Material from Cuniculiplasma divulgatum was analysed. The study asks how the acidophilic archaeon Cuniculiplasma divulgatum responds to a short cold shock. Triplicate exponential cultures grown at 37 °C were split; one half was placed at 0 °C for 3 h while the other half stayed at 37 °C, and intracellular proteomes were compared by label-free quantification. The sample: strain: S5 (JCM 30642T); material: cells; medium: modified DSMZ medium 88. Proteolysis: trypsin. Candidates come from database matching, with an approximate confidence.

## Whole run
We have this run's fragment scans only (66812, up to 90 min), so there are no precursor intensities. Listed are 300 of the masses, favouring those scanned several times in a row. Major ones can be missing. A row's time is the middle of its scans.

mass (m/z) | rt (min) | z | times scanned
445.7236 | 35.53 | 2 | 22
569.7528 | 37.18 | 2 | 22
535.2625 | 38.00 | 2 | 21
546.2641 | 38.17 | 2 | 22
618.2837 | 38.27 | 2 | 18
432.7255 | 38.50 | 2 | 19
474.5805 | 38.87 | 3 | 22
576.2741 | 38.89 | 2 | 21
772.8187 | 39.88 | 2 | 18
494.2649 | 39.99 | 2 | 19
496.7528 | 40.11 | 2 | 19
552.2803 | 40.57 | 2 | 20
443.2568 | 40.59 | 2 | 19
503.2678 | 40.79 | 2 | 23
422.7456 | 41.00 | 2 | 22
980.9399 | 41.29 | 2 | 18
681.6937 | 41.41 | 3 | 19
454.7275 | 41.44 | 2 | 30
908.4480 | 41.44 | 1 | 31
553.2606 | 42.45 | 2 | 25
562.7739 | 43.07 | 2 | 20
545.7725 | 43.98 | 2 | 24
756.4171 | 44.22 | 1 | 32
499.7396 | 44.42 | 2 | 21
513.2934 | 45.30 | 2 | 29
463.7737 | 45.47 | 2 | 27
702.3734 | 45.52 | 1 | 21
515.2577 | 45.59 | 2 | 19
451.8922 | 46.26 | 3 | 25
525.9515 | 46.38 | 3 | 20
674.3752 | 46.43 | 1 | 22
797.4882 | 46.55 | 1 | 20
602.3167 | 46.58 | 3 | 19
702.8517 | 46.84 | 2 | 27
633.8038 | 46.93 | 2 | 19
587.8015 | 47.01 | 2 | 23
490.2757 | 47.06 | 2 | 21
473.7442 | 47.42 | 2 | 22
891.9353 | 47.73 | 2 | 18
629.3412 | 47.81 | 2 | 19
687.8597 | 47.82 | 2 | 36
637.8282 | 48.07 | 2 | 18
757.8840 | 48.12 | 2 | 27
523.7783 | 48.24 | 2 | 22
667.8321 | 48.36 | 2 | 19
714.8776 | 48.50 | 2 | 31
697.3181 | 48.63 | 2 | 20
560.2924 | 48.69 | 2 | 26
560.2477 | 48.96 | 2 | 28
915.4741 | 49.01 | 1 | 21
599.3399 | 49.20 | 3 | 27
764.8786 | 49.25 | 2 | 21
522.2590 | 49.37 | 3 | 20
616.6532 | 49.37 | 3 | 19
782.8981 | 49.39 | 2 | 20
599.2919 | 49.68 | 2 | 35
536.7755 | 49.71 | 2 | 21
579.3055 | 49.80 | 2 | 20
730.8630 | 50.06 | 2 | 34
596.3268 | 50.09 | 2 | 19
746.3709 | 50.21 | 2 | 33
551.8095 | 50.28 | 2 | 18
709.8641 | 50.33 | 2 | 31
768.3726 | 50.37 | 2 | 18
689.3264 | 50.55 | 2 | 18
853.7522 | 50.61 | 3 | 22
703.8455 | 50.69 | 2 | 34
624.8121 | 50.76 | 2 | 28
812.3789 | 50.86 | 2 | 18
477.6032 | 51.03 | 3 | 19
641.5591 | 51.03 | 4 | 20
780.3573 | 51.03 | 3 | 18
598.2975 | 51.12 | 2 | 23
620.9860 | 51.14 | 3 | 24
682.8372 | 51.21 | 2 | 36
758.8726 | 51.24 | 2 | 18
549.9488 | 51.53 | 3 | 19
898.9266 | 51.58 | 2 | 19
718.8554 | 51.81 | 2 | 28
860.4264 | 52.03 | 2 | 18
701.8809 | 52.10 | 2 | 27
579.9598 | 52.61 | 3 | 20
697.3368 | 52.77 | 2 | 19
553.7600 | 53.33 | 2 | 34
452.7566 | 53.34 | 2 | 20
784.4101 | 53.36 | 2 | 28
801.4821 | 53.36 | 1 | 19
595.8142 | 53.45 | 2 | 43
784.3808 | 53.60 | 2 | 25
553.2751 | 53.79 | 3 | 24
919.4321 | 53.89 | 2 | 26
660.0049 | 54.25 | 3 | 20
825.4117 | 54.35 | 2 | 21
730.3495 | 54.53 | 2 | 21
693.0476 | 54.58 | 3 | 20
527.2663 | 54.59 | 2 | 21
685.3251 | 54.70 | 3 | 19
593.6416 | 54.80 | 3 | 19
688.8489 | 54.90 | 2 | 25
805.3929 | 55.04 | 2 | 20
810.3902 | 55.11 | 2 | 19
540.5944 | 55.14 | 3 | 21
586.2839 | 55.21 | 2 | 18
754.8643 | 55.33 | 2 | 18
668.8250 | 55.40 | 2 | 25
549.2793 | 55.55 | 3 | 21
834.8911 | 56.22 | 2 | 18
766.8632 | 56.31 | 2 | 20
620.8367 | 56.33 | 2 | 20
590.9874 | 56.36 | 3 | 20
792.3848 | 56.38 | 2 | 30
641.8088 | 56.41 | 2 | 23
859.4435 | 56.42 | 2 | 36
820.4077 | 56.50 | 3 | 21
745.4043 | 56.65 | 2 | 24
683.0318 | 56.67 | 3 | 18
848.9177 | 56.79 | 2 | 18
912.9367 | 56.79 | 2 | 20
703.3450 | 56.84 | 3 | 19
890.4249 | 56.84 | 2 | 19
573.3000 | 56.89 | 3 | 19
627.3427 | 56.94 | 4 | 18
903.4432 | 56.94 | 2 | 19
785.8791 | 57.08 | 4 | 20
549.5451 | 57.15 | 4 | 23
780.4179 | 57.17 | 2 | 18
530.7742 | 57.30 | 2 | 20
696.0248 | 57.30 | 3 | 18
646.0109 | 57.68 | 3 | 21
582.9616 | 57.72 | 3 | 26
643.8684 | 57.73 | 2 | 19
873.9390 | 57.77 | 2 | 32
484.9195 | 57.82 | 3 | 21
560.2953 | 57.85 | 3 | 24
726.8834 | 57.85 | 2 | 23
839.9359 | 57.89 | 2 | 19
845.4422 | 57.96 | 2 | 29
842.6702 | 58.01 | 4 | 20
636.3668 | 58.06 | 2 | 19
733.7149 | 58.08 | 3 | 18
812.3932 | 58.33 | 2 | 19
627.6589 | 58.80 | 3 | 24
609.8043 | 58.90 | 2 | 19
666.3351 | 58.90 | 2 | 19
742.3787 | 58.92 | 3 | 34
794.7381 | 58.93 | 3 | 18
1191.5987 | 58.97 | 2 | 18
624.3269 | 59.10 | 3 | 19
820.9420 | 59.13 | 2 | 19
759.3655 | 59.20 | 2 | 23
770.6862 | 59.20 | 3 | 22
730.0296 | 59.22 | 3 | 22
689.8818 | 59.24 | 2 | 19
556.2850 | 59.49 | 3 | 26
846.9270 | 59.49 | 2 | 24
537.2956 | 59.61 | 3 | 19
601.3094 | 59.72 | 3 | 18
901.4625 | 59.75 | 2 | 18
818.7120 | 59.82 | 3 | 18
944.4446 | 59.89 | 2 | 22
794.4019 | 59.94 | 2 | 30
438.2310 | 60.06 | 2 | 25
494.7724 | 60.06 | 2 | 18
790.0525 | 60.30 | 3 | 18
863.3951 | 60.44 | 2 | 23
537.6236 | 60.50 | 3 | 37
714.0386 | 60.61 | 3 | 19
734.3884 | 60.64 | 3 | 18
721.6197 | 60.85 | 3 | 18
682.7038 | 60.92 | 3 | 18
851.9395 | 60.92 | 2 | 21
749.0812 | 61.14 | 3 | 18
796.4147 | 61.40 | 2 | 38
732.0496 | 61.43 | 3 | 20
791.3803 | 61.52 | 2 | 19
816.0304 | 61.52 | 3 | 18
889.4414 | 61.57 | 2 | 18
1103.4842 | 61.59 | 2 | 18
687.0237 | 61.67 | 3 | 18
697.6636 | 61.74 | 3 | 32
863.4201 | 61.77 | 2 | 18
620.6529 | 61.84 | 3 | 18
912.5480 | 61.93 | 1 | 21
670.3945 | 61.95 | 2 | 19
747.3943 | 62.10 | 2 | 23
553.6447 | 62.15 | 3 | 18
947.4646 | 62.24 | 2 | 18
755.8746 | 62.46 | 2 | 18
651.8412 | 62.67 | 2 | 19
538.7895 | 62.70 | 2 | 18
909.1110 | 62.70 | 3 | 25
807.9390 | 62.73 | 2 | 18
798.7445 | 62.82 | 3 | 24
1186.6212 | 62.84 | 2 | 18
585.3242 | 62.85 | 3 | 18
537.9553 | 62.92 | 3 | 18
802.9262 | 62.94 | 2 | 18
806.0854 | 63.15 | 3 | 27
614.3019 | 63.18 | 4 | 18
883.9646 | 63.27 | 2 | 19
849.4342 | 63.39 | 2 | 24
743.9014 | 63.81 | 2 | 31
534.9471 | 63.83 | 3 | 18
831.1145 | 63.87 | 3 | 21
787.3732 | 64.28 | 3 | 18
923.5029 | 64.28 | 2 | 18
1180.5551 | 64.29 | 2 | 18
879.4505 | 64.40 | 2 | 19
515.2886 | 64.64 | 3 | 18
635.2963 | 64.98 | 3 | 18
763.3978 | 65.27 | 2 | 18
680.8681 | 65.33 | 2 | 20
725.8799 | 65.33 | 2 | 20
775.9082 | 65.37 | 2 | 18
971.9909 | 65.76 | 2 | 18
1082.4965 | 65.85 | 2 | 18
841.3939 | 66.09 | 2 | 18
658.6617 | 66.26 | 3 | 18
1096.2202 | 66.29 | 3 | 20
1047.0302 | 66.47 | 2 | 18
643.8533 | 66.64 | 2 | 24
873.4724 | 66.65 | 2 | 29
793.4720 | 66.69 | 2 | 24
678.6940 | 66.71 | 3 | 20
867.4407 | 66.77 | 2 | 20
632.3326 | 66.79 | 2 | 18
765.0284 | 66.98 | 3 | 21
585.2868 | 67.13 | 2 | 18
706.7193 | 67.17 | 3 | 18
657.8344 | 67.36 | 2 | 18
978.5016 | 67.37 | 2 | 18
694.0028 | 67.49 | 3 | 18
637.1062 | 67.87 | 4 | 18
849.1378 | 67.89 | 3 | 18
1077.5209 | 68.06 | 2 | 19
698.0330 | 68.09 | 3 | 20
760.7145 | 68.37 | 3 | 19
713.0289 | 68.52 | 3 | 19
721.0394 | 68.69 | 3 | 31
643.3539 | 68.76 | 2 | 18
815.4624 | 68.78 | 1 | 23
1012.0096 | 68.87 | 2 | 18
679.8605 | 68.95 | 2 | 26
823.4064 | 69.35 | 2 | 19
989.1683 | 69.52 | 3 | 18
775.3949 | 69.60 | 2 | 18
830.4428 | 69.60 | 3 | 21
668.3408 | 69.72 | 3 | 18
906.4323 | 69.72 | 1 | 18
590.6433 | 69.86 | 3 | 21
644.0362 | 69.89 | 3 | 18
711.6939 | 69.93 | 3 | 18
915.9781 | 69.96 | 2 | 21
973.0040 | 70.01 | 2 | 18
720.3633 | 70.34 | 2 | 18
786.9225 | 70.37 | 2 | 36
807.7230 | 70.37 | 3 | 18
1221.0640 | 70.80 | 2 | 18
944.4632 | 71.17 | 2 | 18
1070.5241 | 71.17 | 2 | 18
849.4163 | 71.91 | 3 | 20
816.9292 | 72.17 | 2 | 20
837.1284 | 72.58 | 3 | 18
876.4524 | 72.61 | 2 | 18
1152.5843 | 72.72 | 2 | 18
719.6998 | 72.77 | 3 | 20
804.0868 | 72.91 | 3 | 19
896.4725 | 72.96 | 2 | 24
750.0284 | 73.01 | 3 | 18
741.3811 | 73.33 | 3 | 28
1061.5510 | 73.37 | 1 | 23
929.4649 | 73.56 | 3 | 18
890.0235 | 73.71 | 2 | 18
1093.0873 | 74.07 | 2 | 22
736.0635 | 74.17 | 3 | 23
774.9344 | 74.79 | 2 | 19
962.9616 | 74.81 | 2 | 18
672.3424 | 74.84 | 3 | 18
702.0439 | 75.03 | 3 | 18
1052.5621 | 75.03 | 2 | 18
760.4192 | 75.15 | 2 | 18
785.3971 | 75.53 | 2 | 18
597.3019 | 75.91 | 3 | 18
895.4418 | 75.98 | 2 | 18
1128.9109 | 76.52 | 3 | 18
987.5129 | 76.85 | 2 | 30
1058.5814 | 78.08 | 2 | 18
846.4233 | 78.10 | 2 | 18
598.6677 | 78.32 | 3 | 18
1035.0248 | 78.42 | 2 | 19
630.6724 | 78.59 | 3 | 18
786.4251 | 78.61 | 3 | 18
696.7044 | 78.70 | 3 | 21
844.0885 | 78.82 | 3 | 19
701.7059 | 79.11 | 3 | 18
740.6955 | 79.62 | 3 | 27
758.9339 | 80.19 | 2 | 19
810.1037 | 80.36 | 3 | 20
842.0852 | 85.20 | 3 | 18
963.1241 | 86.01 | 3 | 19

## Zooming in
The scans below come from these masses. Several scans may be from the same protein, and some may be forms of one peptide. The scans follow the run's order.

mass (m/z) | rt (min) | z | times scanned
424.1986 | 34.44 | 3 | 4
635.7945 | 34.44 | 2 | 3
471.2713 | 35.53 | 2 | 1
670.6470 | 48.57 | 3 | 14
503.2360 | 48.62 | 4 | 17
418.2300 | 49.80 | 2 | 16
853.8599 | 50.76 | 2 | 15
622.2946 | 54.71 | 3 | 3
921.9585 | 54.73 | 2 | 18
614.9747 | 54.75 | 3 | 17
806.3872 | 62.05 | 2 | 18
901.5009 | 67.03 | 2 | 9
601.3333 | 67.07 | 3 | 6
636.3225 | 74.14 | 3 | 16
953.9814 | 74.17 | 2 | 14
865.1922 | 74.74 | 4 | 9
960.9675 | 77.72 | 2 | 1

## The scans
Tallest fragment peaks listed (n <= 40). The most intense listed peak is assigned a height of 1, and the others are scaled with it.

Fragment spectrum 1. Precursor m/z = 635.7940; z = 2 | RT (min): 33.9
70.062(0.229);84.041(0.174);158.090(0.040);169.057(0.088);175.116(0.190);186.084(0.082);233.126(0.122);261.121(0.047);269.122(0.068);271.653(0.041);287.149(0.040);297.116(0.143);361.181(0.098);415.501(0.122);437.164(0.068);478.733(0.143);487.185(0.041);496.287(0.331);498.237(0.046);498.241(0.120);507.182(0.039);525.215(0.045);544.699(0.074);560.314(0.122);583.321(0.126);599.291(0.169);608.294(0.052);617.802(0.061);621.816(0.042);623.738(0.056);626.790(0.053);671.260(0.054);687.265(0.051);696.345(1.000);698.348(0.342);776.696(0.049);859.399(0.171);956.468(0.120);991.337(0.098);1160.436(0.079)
Peak assignments:
175.116: y1 +R
361.181: y3 +GE
498.241: y4 +H
599.291: y5 +T
696.345: y6 +P
859.399: y7 +Y
956.468: y8 +P
478.733: y8++
158.090: y1-NH3
169.057: b2-H2O
297.116: b3-H2O
626.790: precursor-H2O++
233.126: internal-PY-CO
261.121: internal-PY
What it could be:
#1 EGQPYPTHGER 99%

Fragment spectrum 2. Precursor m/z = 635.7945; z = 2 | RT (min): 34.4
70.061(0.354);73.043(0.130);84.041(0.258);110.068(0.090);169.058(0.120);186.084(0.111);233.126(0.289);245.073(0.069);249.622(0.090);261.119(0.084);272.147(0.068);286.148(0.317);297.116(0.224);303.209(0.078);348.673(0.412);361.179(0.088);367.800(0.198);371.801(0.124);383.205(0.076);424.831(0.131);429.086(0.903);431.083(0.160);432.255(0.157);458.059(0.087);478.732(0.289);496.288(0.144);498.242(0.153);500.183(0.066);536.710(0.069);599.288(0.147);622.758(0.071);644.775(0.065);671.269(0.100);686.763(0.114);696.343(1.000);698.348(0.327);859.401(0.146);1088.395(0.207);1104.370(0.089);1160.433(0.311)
Same precursor as scan 1 and at about the same time. Shared peaks include that scan's y3, y4, y5, y6, y7 and y8++.
Peak assignments:
361.179: y3 +GER
498.242: y4 +H
599.288: y5 +T
696.343: y6 +P
348.673: y6++
859.401: y7 +Y
478.732: y8++ +P
286.148: y2-H2O
169.058: b2-H2O
297.116: b3-H2O
What it could be:
#1 EGQPYPTHGER 99%

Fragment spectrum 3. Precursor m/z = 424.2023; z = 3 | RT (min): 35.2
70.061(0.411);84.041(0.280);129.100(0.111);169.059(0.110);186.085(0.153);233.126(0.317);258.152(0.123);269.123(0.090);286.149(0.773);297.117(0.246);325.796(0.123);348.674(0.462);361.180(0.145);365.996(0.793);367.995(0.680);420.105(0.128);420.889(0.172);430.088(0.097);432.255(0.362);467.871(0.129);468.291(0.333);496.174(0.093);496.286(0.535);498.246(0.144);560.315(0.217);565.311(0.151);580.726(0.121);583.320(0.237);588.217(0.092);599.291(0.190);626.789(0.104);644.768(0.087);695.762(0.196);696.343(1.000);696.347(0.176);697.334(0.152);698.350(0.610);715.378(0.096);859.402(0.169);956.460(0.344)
The same neutral mass as scan 2, at another charge. Shared peaks include that scan's y3, y4, y5, y6, y6++ and y7.
Peak assignments:
361.180: y3 +GER
498.246: y4 +H
599.291: y5 +T
696.343: y6 +P
348.674: y6++
859.402: y7 +Y
956.460: y8 +P
286.149: y2-H2O
169.059: b2-H2O
297.117: b3-H2O
What it could be:
#1 EGQPYPTHGER 90%

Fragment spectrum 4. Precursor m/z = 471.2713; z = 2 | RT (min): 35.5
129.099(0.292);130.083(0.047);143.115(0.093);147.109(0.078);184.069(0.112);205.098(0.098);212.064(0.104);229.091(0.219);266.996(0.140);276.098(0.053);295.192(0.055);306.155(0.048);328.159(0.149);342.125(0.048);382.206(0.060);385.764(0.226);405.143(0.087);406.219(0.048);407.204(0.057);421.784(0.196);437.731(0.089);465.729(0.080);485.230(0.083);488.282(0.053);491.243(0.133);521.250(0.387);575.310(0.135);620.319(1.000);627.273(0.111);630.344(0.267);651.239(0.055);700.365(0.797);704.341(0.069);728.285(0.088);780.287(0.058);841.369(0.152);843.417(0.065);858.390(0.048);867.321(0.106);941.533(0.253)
Peak assignments:
488.282: y4
700.365: y6 +PD
406.219: y7-NH3++
What it could be:
#1 IKPDEIAR 90%

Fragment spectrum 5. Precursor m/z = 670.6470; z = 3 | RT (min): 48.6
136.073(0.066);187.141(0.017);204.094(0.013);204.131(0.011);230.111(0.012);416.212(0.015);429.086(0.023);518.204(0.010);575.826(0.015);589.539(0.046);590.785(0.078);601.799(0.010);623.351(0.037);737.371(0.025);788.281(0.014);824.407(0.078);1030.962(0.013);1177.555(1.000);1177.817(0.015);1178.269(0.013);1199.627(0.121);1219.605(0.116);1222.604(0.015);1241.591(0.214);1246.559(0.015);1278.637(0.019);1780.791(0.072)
Peak assignments:
204.131: y2 +GK
416.212: y4 +PN(deam)
1780.791: y15
What it could be:
#1 TKPEDYDYAVFHQPN(deam)GK 40%

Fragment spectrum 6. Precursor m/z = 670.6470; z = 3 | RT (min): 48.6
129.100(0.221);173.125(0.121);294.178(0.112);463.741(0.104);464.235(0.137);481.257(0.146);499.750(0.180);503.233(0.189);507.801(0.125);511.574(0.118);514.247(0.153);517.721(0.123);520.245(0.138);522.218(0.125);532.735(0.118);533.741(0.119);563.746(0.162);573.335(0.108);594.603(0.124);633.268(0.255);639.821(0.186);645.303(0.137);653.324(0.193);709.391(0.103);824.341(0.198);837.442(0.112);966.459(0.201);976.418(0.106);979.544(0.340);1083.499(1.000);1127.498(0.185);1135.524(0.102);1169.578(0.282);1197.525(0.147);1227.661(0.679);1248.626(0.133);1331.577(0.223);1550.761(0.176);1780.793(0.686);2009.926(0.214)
Peak assignments: no ion series assigned
What it could be: unknown

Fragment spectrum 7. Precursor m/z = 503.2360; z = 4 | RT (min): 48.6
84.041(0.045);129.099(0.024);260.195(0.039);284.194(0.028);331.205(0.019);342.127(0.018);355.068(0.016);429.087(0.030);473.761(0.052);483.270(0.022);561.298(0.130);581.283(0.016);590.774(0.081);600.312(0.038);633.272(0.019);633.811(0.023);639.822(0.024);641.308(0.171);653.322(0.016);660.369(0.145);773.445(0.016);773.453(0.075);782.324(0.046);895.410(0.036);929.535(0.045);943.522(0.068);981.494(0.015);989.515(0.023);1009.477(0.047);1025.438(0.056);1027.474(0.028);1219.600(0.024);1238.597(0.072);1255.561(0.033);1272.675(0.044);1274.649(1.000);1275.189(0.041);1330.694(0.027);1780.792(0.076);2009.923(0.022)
Peak assignments: no ion series assigned
What it could be: no peptide assigned

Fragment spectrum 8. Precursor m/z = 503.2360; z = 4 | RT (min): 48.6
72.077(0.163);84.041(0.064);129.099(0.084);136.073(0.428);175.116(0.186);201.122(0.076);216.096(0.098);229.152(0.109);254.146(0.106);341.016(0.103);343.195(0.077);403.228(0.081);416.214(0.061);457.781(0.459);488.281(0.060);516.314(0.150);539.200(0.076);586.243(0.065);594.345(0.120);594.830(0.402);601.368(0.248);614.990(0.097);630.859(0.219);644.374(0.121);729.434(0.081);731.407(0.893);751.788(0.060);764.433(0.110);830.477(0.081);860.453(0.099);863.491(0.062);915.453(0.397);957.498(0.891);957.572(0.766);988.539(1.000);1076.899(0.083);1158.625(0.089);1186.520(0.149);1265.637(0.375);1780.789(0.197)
Peak assignments: no ion series assigned
What it could be: none found

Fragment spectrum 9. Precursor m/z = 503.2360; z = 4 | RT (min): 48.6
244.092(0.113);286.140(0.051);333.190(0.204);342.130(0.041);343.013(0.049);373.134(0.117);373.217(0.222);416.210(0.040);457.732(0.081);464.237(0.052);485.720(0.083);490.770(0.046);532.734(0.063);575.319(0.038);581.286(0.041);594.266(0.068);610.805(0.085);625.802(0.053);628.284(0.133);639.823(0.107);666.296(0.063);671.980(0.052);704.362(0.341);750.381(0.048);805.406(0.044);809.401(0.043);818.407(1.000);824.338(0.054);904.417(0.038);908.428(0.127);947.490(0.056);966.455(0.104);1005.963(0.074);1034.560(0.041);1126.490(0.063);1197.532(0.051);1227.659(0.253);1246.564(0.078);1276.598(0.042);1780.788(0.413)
Peak assignments:
416.210: y4
464.237: y8++
581.286: y10++ +YA
1276.598: y11 +D
1780.788: y15
594.266: y15+++
286.140: b5++
What it could be:
#1 TKPEDYDYAVFHQPN(deam)GK 35%

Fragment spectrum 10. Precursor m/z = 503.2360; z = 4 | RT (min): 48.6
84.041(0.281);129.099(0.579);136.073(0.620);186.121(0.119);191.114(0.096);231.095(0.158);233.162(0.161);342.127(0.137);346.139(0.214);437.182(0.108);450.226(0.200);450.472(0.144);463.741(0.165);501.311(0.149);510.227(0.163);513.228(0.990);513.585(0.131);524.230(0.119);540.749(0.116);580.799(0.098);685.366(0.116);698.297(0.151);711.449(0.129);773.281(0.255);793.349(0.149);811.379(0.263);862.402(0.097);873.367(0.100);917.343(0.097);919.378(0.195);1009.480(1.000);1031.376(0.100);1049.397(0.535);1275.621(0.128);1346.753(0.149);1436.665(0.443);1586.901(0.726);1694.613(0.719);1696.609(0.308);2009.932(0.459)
Peak assignments:
463.741: y8++
580.799: y10++ +YA
1275.621: y11 +D
136.073: imm(Y)
What it could be:
#1 TKPEDYDYAVFHQPNGK via the M+1 peak 35%
#2 TKPEDYDYAVFHQPN(deam)GK 15%
Deamidation and a 13C precursor both add about 1 Da.

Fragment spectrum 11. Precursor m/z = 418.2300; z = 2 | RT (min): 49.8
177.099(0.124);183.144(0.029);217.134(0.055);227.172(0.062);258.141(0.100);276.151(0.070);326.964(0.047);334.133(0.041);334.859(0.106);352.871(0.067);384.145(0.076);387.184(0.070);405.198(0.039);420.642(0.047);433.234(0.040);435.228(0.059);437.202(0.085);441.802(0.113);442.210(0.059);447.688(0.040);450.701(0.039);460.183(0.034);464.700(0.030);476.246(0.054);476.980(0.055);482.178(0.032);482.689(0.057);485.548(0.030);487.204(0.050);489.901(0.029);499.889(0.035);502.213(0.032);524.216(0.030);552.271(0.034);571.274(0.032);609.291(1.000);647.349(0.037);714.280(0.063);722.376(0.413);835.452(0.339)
Peak assignments:
276.151: y2 +EK
405.198: y3 +E
552.271: y4 +F
609.291: y5 +G
722.376: y6 +L
227.172: b2 +LL
258.141: y2-H2O
387.184: y3-H2O
What it could be:
#1 LLGFEEK 90%

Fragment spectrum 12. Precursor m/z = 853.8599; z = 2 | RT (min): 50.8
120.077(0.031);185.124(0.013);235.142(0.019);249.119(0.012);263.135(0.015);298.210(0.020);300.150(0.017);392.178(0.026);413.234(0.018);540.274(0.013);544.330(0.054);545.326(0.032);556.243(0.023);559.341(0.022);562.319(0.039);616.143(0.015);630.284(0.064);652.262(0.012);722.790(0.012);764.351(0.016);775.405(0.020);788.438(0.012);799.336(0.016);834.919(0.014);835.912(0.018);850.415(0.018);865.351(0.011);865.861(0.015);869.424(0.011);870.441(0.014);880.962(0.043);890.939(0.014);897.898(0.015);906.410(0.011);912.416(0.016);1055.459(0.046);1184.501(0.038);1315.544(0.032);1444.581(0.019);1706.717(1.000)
Peak assignments:
1055.459: y9
1184.501: y10 +E
1315.544: y11 +M
1444.581: y12 +E
722.790: y12++
263.135: b2 +VY
392.178: b3 +E
652.262: b5 +ME
799.336: b6 +F
235.142: a2
1706.717: precursor
What it could be:
#1 VYEMEFSEDEETAK 90%

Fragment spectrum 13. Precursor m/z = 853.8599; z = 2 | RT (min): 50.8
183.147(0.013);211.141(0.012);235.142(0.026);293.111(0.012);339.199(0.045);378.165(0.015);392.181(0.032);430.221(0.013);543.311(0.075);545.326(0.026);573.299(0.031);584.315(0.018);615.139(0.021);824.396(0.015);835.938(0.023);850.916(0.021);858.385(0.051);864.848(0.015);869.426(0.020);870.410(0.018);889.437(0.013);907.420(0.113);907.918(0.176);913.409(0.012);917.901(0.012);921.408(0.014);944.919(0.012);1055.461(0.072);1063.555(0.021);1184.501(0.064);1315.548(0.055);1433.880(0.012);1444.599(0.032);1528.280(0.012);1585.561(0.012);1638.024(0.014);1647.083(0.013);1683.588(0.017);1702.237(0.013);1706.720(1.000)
Same precursor as scan 12 and at about the same time. The peaks in common include scan 12's b3, y9, y10, y11 and y12.
Peak assignments:
1055.461: y9
1184.501: y10 +E
1315.548: y11 +M
1444.599: y12 +E
392.181: b3 +VYE
235.142: a2
1706.720: precursor
What it could be:
#1 VYEMEFSEDEETAK 90%

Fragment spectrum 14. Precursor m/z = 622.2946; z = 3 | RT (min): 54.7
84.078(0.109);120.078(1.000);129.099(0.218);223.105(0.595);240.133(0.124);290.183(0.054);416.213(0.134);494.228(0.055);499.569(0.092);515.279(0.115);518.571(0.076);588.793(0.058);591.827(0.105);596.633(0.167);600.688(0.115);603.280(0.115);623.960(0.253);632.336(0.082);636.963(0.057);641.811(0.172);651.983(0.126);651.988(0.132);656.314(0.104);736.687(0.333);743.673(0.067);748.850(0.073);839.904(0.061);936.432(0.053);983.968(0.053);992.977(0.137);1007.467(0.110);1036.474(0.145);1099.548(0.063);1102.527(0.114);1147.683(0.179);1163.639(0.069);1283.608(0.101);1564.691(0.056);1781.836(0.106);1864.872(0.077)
Peak assignments:
632.336: y6
641.811: y12++
839.904: y16++
1564.691: y15-NH3
What it could be:
#1 SVPSPDEDVATISVEAAR plus a sodium ion in place of a proton (+21.982 Da), site not determined 40%

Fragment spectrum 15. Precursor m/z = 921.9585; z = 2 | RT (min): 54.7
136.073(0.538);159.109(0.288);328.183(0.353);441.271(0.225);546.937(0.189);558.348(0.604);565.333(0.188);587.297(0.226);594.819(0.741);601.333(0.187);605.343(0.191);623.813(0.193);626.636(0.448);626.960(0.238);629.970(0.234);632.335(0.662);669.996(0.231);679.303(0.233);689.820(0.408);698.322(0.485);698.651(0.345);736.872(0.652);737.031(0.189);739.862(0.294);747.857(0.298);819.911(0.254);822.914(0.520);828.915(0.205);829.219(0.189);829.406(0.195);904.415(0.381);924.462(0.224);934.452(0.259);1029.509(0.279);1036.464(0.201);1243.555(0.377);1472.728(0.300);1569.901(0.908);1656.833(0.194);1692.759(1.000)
Peak assignments:
632.335: y6
1472.728: y14
736.872: y14++
1656.833: y16 +PS
828.915: y16++
819.911: y16-H2O++
What it could be:
#1 SVPSPDEDVATISVEAAR 60%

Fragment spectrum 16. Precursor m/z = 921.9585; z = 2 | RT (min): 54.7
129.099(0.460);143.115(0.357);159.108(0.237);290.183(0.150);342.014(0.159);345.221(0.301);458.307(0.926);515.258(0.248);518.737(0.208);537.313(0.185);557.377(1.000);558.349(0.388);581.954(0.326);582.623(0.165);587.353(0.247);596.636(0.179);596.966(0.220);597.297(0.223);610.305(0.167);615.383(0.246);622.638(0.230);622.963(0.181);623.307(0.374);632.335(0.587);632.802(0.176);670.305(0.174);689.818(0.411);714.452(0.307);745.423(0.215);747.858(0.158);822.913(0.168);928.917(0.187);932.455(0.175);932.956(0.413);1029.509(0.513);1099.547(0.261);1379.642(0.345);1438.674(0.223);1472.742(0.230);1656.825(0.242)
Peak assignments:
632.335: y6
745.423: y7 +I
1472.742: y14
1656.825: y16 +PS
1379.642: b14-H2O
What it could be:
#1 SVPSPDEDVATISVEAAR 60%

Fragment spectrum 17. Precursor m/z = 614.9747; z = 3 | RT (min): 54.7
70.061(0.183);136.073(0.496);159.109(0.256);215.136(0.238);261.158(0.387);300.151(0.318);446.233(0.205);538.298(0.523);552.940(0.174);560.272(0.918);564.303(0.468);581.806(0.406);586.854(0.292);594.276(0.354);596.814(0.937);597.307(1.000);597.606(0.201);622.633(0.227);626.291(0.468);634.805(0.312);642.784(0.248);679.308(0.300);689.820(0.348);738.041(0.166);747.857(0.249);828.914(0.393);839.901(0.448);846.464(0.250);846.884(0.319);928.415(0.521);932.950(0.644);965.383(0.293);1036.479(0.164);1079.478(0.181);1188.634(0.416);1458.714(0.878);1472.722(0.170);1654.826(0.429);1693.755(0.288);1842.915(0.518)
Peak assignments:
446.233: y4
846.464: y8
1472.722: y14
828.914: y16++ +PS
552.940: y16+++
1842.915: precursor
What it could be:
#1 SVPSPDEDVATISVEAAR 60%

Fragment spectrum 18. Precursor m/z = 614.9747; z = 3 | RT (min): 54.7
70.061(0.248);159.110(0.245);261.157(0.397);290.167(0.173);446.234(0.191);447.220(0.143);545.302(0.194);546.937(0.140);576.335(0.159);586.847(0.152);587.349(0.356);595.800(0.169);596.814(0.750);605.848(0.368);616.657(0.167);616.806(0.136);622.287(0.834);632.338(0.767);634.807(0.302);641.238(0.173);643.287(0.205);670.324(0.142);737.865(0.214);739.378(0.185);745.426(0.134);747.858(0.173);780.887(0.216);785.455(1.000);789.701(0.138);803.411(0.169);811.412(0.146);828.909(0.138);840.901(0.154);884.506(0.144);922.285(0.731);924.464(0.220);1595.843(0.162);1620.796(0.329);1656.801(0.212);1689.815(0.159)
Peak assignments:
446.234: y4
545.302: y5 +V
632.338: y6 +S
745.426: y7 +I
1656.801: y16
828.909: y16++
159.110: a2
What it could be:
#1 SVPSPDEDVATISVEAAR 90%

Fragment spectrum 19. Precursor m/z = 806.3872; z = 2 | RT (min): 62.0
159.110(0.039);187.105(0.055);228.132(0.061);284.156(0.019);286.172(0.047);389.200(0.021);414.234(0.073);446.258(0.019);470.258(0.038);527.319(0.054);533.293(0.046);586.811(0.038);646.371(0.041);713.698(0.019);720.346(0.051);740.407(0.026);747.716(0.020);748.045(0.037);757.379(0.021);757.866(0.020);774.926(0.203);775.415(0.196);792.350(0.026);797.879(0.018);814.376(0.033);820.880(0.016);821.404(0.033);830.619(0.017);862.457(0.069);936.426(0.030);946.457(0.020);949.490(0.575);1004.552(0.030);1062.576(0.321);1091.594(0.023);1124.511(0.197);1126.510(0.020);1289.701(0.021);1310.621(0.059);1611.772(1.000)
Peak assignments:
720.346: y5
821.404: y6 +T
936.426: y7 +D
1124.511: y9 +TS
1310.621: y11 +SV
389.200: b4
284.156: b3-H2O
470.258: b5-H2O
797.879: precursor-NH3++
1611.772: precursor
What it could be:
#1 STLSVTSDTPDFWR 90%

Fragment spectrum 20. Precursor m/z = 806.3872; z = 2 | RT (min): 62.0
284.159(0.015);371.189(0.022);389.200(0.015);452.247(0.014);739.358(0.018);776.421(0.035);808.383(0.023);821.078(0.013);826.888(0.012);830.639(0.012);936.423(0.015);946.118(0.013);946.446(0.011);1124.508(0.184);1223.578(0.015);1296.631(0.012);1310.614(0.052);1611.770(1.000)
Same precursor as scan 19 and at about the same time. Shared peaks include that scan's b4, y7, y9 and y11.
Peak assignments:
936.423: y7
1124.508: y9 +TS
1223.578: y10 +V
1310.614: y11 +S
389.200: b4
284.159: b3-H2O
371.189: b4-H2O
1611.770: precursor
What it could be:
#1 STLSVTSDTPDFWR 90%

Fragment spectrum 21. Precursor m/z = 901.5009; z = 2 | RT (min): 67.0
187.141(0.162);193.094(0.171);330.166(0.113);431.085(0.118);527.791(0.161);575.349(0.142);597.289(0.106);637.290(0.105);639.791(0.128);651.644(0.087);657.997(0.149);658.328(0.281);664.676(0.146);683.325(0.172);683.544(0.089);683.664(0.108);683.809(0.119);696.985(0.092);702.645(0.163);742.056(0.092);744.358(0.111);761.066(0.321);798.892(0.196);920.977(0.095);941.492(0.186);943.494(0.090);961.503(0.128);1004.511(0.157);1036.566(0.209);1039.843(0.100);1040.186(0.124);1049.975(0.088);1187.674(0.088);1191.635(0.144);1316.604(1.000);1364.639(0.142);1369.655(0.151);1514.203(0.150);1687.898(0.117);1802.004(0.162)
Peak assignments:
961.503: y8
1187.674: y10 +LI
187.141: a2
1802.004: precursor
What it could be:
#1 TIAESILINPVINNYK 60%

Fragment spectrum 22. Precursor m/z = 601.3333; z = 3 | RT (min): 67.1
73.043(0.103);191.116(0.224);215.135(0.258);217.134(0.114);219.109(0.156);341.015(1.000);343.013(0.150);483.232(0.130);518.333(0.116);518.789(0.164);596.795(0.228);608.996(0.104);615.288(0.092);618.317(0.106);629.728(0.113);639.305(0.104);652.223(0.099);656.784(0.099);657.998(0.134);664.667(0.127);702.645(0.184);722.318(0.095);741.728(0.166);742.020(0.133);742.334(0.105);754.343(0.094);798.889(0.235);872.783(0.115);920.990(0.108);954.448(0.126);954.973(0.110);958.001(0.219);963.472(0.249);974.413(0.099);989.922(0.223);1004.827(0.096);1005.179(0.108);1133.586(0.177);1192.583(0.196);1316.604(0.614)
Peak assignments:
215.135: b2 +TI
What it could be:
#1 TIAESILINPVINNYK 60%

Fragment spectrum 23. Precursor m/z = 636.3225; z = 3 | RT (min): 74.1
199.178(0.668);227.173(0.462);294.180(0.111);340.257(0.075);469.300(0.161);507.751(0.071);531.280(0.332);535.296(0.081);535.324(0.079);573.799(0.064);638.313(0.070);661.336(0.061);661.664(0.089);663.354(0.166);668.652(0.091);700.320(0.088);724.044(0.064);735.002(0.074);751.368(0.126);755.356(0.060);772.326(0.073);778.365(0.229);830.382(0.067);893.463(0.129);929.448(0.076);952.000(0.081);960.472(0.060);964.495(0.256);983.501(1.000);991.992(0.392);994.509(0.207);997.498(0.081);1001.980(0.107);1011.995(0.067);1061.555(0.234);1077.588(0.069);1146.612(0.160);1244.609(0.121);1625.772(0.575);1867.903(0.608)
Peak assignments:
535.296: y5
663.354: y6 +Q
893.463: y8 +MV
964.495: y9 +A
1077.588: y10 +L
830.382: b9
1244.609: b13
997.498: b11-NH3
What it could be:
#1 AGTAGMQNVLAMVQSGMIK 90%

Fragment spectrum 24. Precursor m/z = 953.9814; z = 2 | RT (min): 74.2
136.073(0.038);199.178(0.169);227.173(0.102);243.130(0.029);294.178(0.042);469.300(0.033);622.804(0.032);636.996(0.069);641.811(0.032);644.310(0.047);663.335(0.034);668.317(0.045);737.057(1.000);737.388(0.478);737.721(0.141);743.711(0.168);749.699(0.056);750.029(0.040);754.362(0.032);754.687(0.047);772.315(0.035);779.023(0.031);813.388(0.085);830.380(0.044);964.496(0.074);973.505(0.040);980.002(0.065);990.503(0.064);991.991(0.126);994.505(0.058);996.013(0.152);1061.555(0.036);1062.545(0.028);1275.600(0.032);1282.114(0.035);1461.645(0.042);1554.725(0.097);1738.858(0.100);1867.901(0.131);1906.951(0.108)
Peak assignments:
964.496: y9
830.380: b9
1906.951: precursor
What it could be:
#1 AGTAGMQNVLAMVQSGMIK 60%

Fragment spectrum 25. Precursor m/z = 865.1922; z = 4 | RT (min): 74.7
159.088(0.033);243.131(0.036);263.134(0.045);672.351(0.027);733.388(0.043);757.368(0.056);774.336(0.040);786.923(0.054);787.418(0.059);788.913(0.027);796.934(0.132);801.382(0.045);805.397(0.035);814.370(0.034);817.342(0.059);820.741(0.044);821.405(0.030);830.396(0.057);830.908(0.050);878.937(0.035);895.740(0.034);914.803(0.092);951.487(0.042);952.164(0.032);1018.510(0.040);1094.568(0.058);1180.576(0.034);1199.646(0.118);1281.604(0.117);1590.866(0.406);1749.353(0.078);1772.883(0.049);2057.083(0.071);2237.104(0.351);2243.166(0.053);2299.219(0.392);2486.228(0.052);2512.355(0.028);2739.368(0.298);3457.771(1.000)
Peak assignments:
2486.228: y22
2739.368: y25 +PGV
951.487: y26+++ +L
243.131: b2 +LE
3457.771: precursor
What it could be:
#1 LEISYLPGVEDPEATTLHHNLGILGYYSIDK 60%

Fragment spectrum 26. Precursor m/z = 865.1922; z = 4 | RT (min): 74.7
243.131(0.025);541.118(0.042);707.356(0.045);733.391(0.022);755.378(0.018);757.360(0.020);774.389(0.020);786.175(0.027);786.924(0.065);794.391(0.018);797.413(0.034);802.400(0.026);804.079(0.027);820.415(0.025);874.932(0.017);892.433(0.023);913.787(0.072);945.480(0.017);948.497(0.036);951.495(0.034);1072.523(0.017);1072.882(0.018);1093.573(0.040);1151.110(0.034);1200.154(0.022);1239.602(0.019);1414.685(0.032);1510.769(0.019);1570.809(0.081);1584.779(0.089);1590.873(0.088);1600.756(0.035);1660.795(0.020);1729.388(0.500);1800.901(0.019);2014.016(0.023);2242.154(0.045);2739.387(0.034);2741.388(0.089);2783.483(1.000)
Peak assignments:
2242.154: y20
2739.387: y25
913.787: y25+++
951.495: y26+++ +L
243.131: b2 +LE
1729.388: precursor++
What it could be:
#1 LEISYLPGVEDPEATTLHHNLGILGYYSIDK 60%

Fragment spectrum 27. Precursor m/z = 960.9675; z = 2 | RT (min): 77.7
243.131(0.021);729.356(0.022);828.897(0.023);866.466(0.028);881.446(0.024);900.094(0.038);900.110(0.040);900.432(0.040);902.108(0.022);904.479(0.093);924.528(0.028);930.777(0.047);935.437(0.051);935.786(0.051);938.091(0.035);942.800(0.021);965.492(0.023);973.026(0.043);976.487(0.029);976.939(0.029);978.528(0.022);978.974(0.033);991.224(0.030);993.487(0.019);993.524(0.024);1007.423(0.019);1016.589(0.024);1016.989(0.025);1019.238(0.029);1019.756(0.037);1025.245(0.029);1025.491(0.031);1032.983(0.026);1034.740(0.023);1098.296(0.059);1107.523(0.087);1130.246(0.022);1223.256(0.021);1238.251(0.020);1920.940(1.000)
Peak assignments:
1107.523: y9
243.131: b2 +EL
1920.940: precursor
What it could be:
#1 ELLEDTIFLDYGMYAK 60%

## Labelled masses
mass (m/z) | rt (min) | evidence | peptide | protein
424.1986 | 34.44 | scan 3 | EGQPYPTHGER | Hydroxymethylglutaryl-CoA synthase (A0A1N5SHL2)
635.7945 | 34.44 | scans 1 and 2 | EGQPYPTHGER | Hydroxymethylglutaryl-CoA synthase (A0A1N5SHL2)
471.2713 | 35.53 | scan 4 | IKPDEIAR | Hydroxymethylglutaryl-CoA synthase (A0A1N5SHL2)
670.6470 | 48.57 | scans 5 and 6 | TKPEDYDYAVFHQPN(deam)GK (only a guess) | Hydroxymethylglutaryl-CoA synthase (A0A1N5SHL2), if the peptide is right
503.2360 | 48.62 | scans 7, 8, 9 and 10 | TKPEDYDYAVFHQPNGK via the M+1 peak (only a guess) | Hydroxymethylglutaryl-CoA synthase (A0A1N5SHL2), if the peptide is right
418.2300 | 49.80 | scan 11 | LLGFEEK | Hydroxymethylglutaryl-CoA synthase (A0A1N5SHL2)
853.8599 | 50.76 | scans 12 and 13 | VYEMEFSEDEETAK | Phosphoribosylformylglycinamidine synthase subunit PurS (A0A1N5V158)
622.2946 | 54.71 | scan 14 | SVPSPDEDVATISVEAAR + a sodium ion in place of a proton (+21.982 Da) (site open) (only a guess) | Hydroxymethylglutaryl-CoA synthase (A0A1N5SHL2), if the peptide is right
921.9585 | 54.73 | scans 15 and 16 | SVPSPDEDVATISVEAAR (uncertain) | Hydroxymethylglutaryl-CoA synthase (A0A1N5SHL2), if the peptide is right
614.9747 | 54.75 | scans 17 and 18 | SVPSPDEDVATISVEAAR | Hydroxymethylglutaryl-CoA synthase (A0A1N5SHL2)
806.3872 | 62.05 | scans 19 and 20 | STLSVTSDTPDFWR | Hydroxymethylglutaryl-CoA synthase (A0A1N5SHL2)
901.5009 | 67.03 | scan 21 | TIAESILINPVINNYK (uncertain) | Phosphoribosylformylglycinamidine synthase subunit PurS (A0A1N5V158), if the peptide is right
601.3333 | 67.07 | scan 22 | TIAESILINPVINNYK (uncertain) | Phosphoribosylformylglycinamidine synthase subunit PurS (A0A1N5V158), if the peptide is right
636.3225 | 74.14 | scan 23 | AGTAGMQNVLAMVQSGMIK | Hydroxymethylglutaryl-CoA synthase (A0A1N5SHL2)
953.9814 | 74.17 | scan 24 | AGTAGMQNVLAMVQSGMIK (uncertain) | Hydroxymethylglutaryl-CoA synthase (A0A1N5SHL2), if the peptide is right
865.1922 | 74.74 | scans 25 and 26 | LEISYLPGVEDPEATTLHHNLGILGYYSIDK (uncertain) | Phosphoribosylformylglycinamidine synthase subunit PurS (A0A1N5V158), if the peptide is right
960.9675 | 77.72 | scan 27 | ELLEDTIFLDYGMYAK (uncertain) | Hydroxymethylglutaryl-CoA synthase (A0A1N5SHL2), if the peptide is right

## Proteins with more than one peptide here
- Scans 1, 2, 3, 4, 11, 18, 19, 20 and 23: 6 peptides of Hydroxymethylglutaryl-CoA synthase (CSP5_0230, A0A1N5SHL2). These scans cover residues 18-25, 44-61, 116-134, 176-189, 191-201 and 249-255 of its 353 residues. Scans 5, 9, 10, 14, 15, 16, 17, 24 and 27 may belong here too.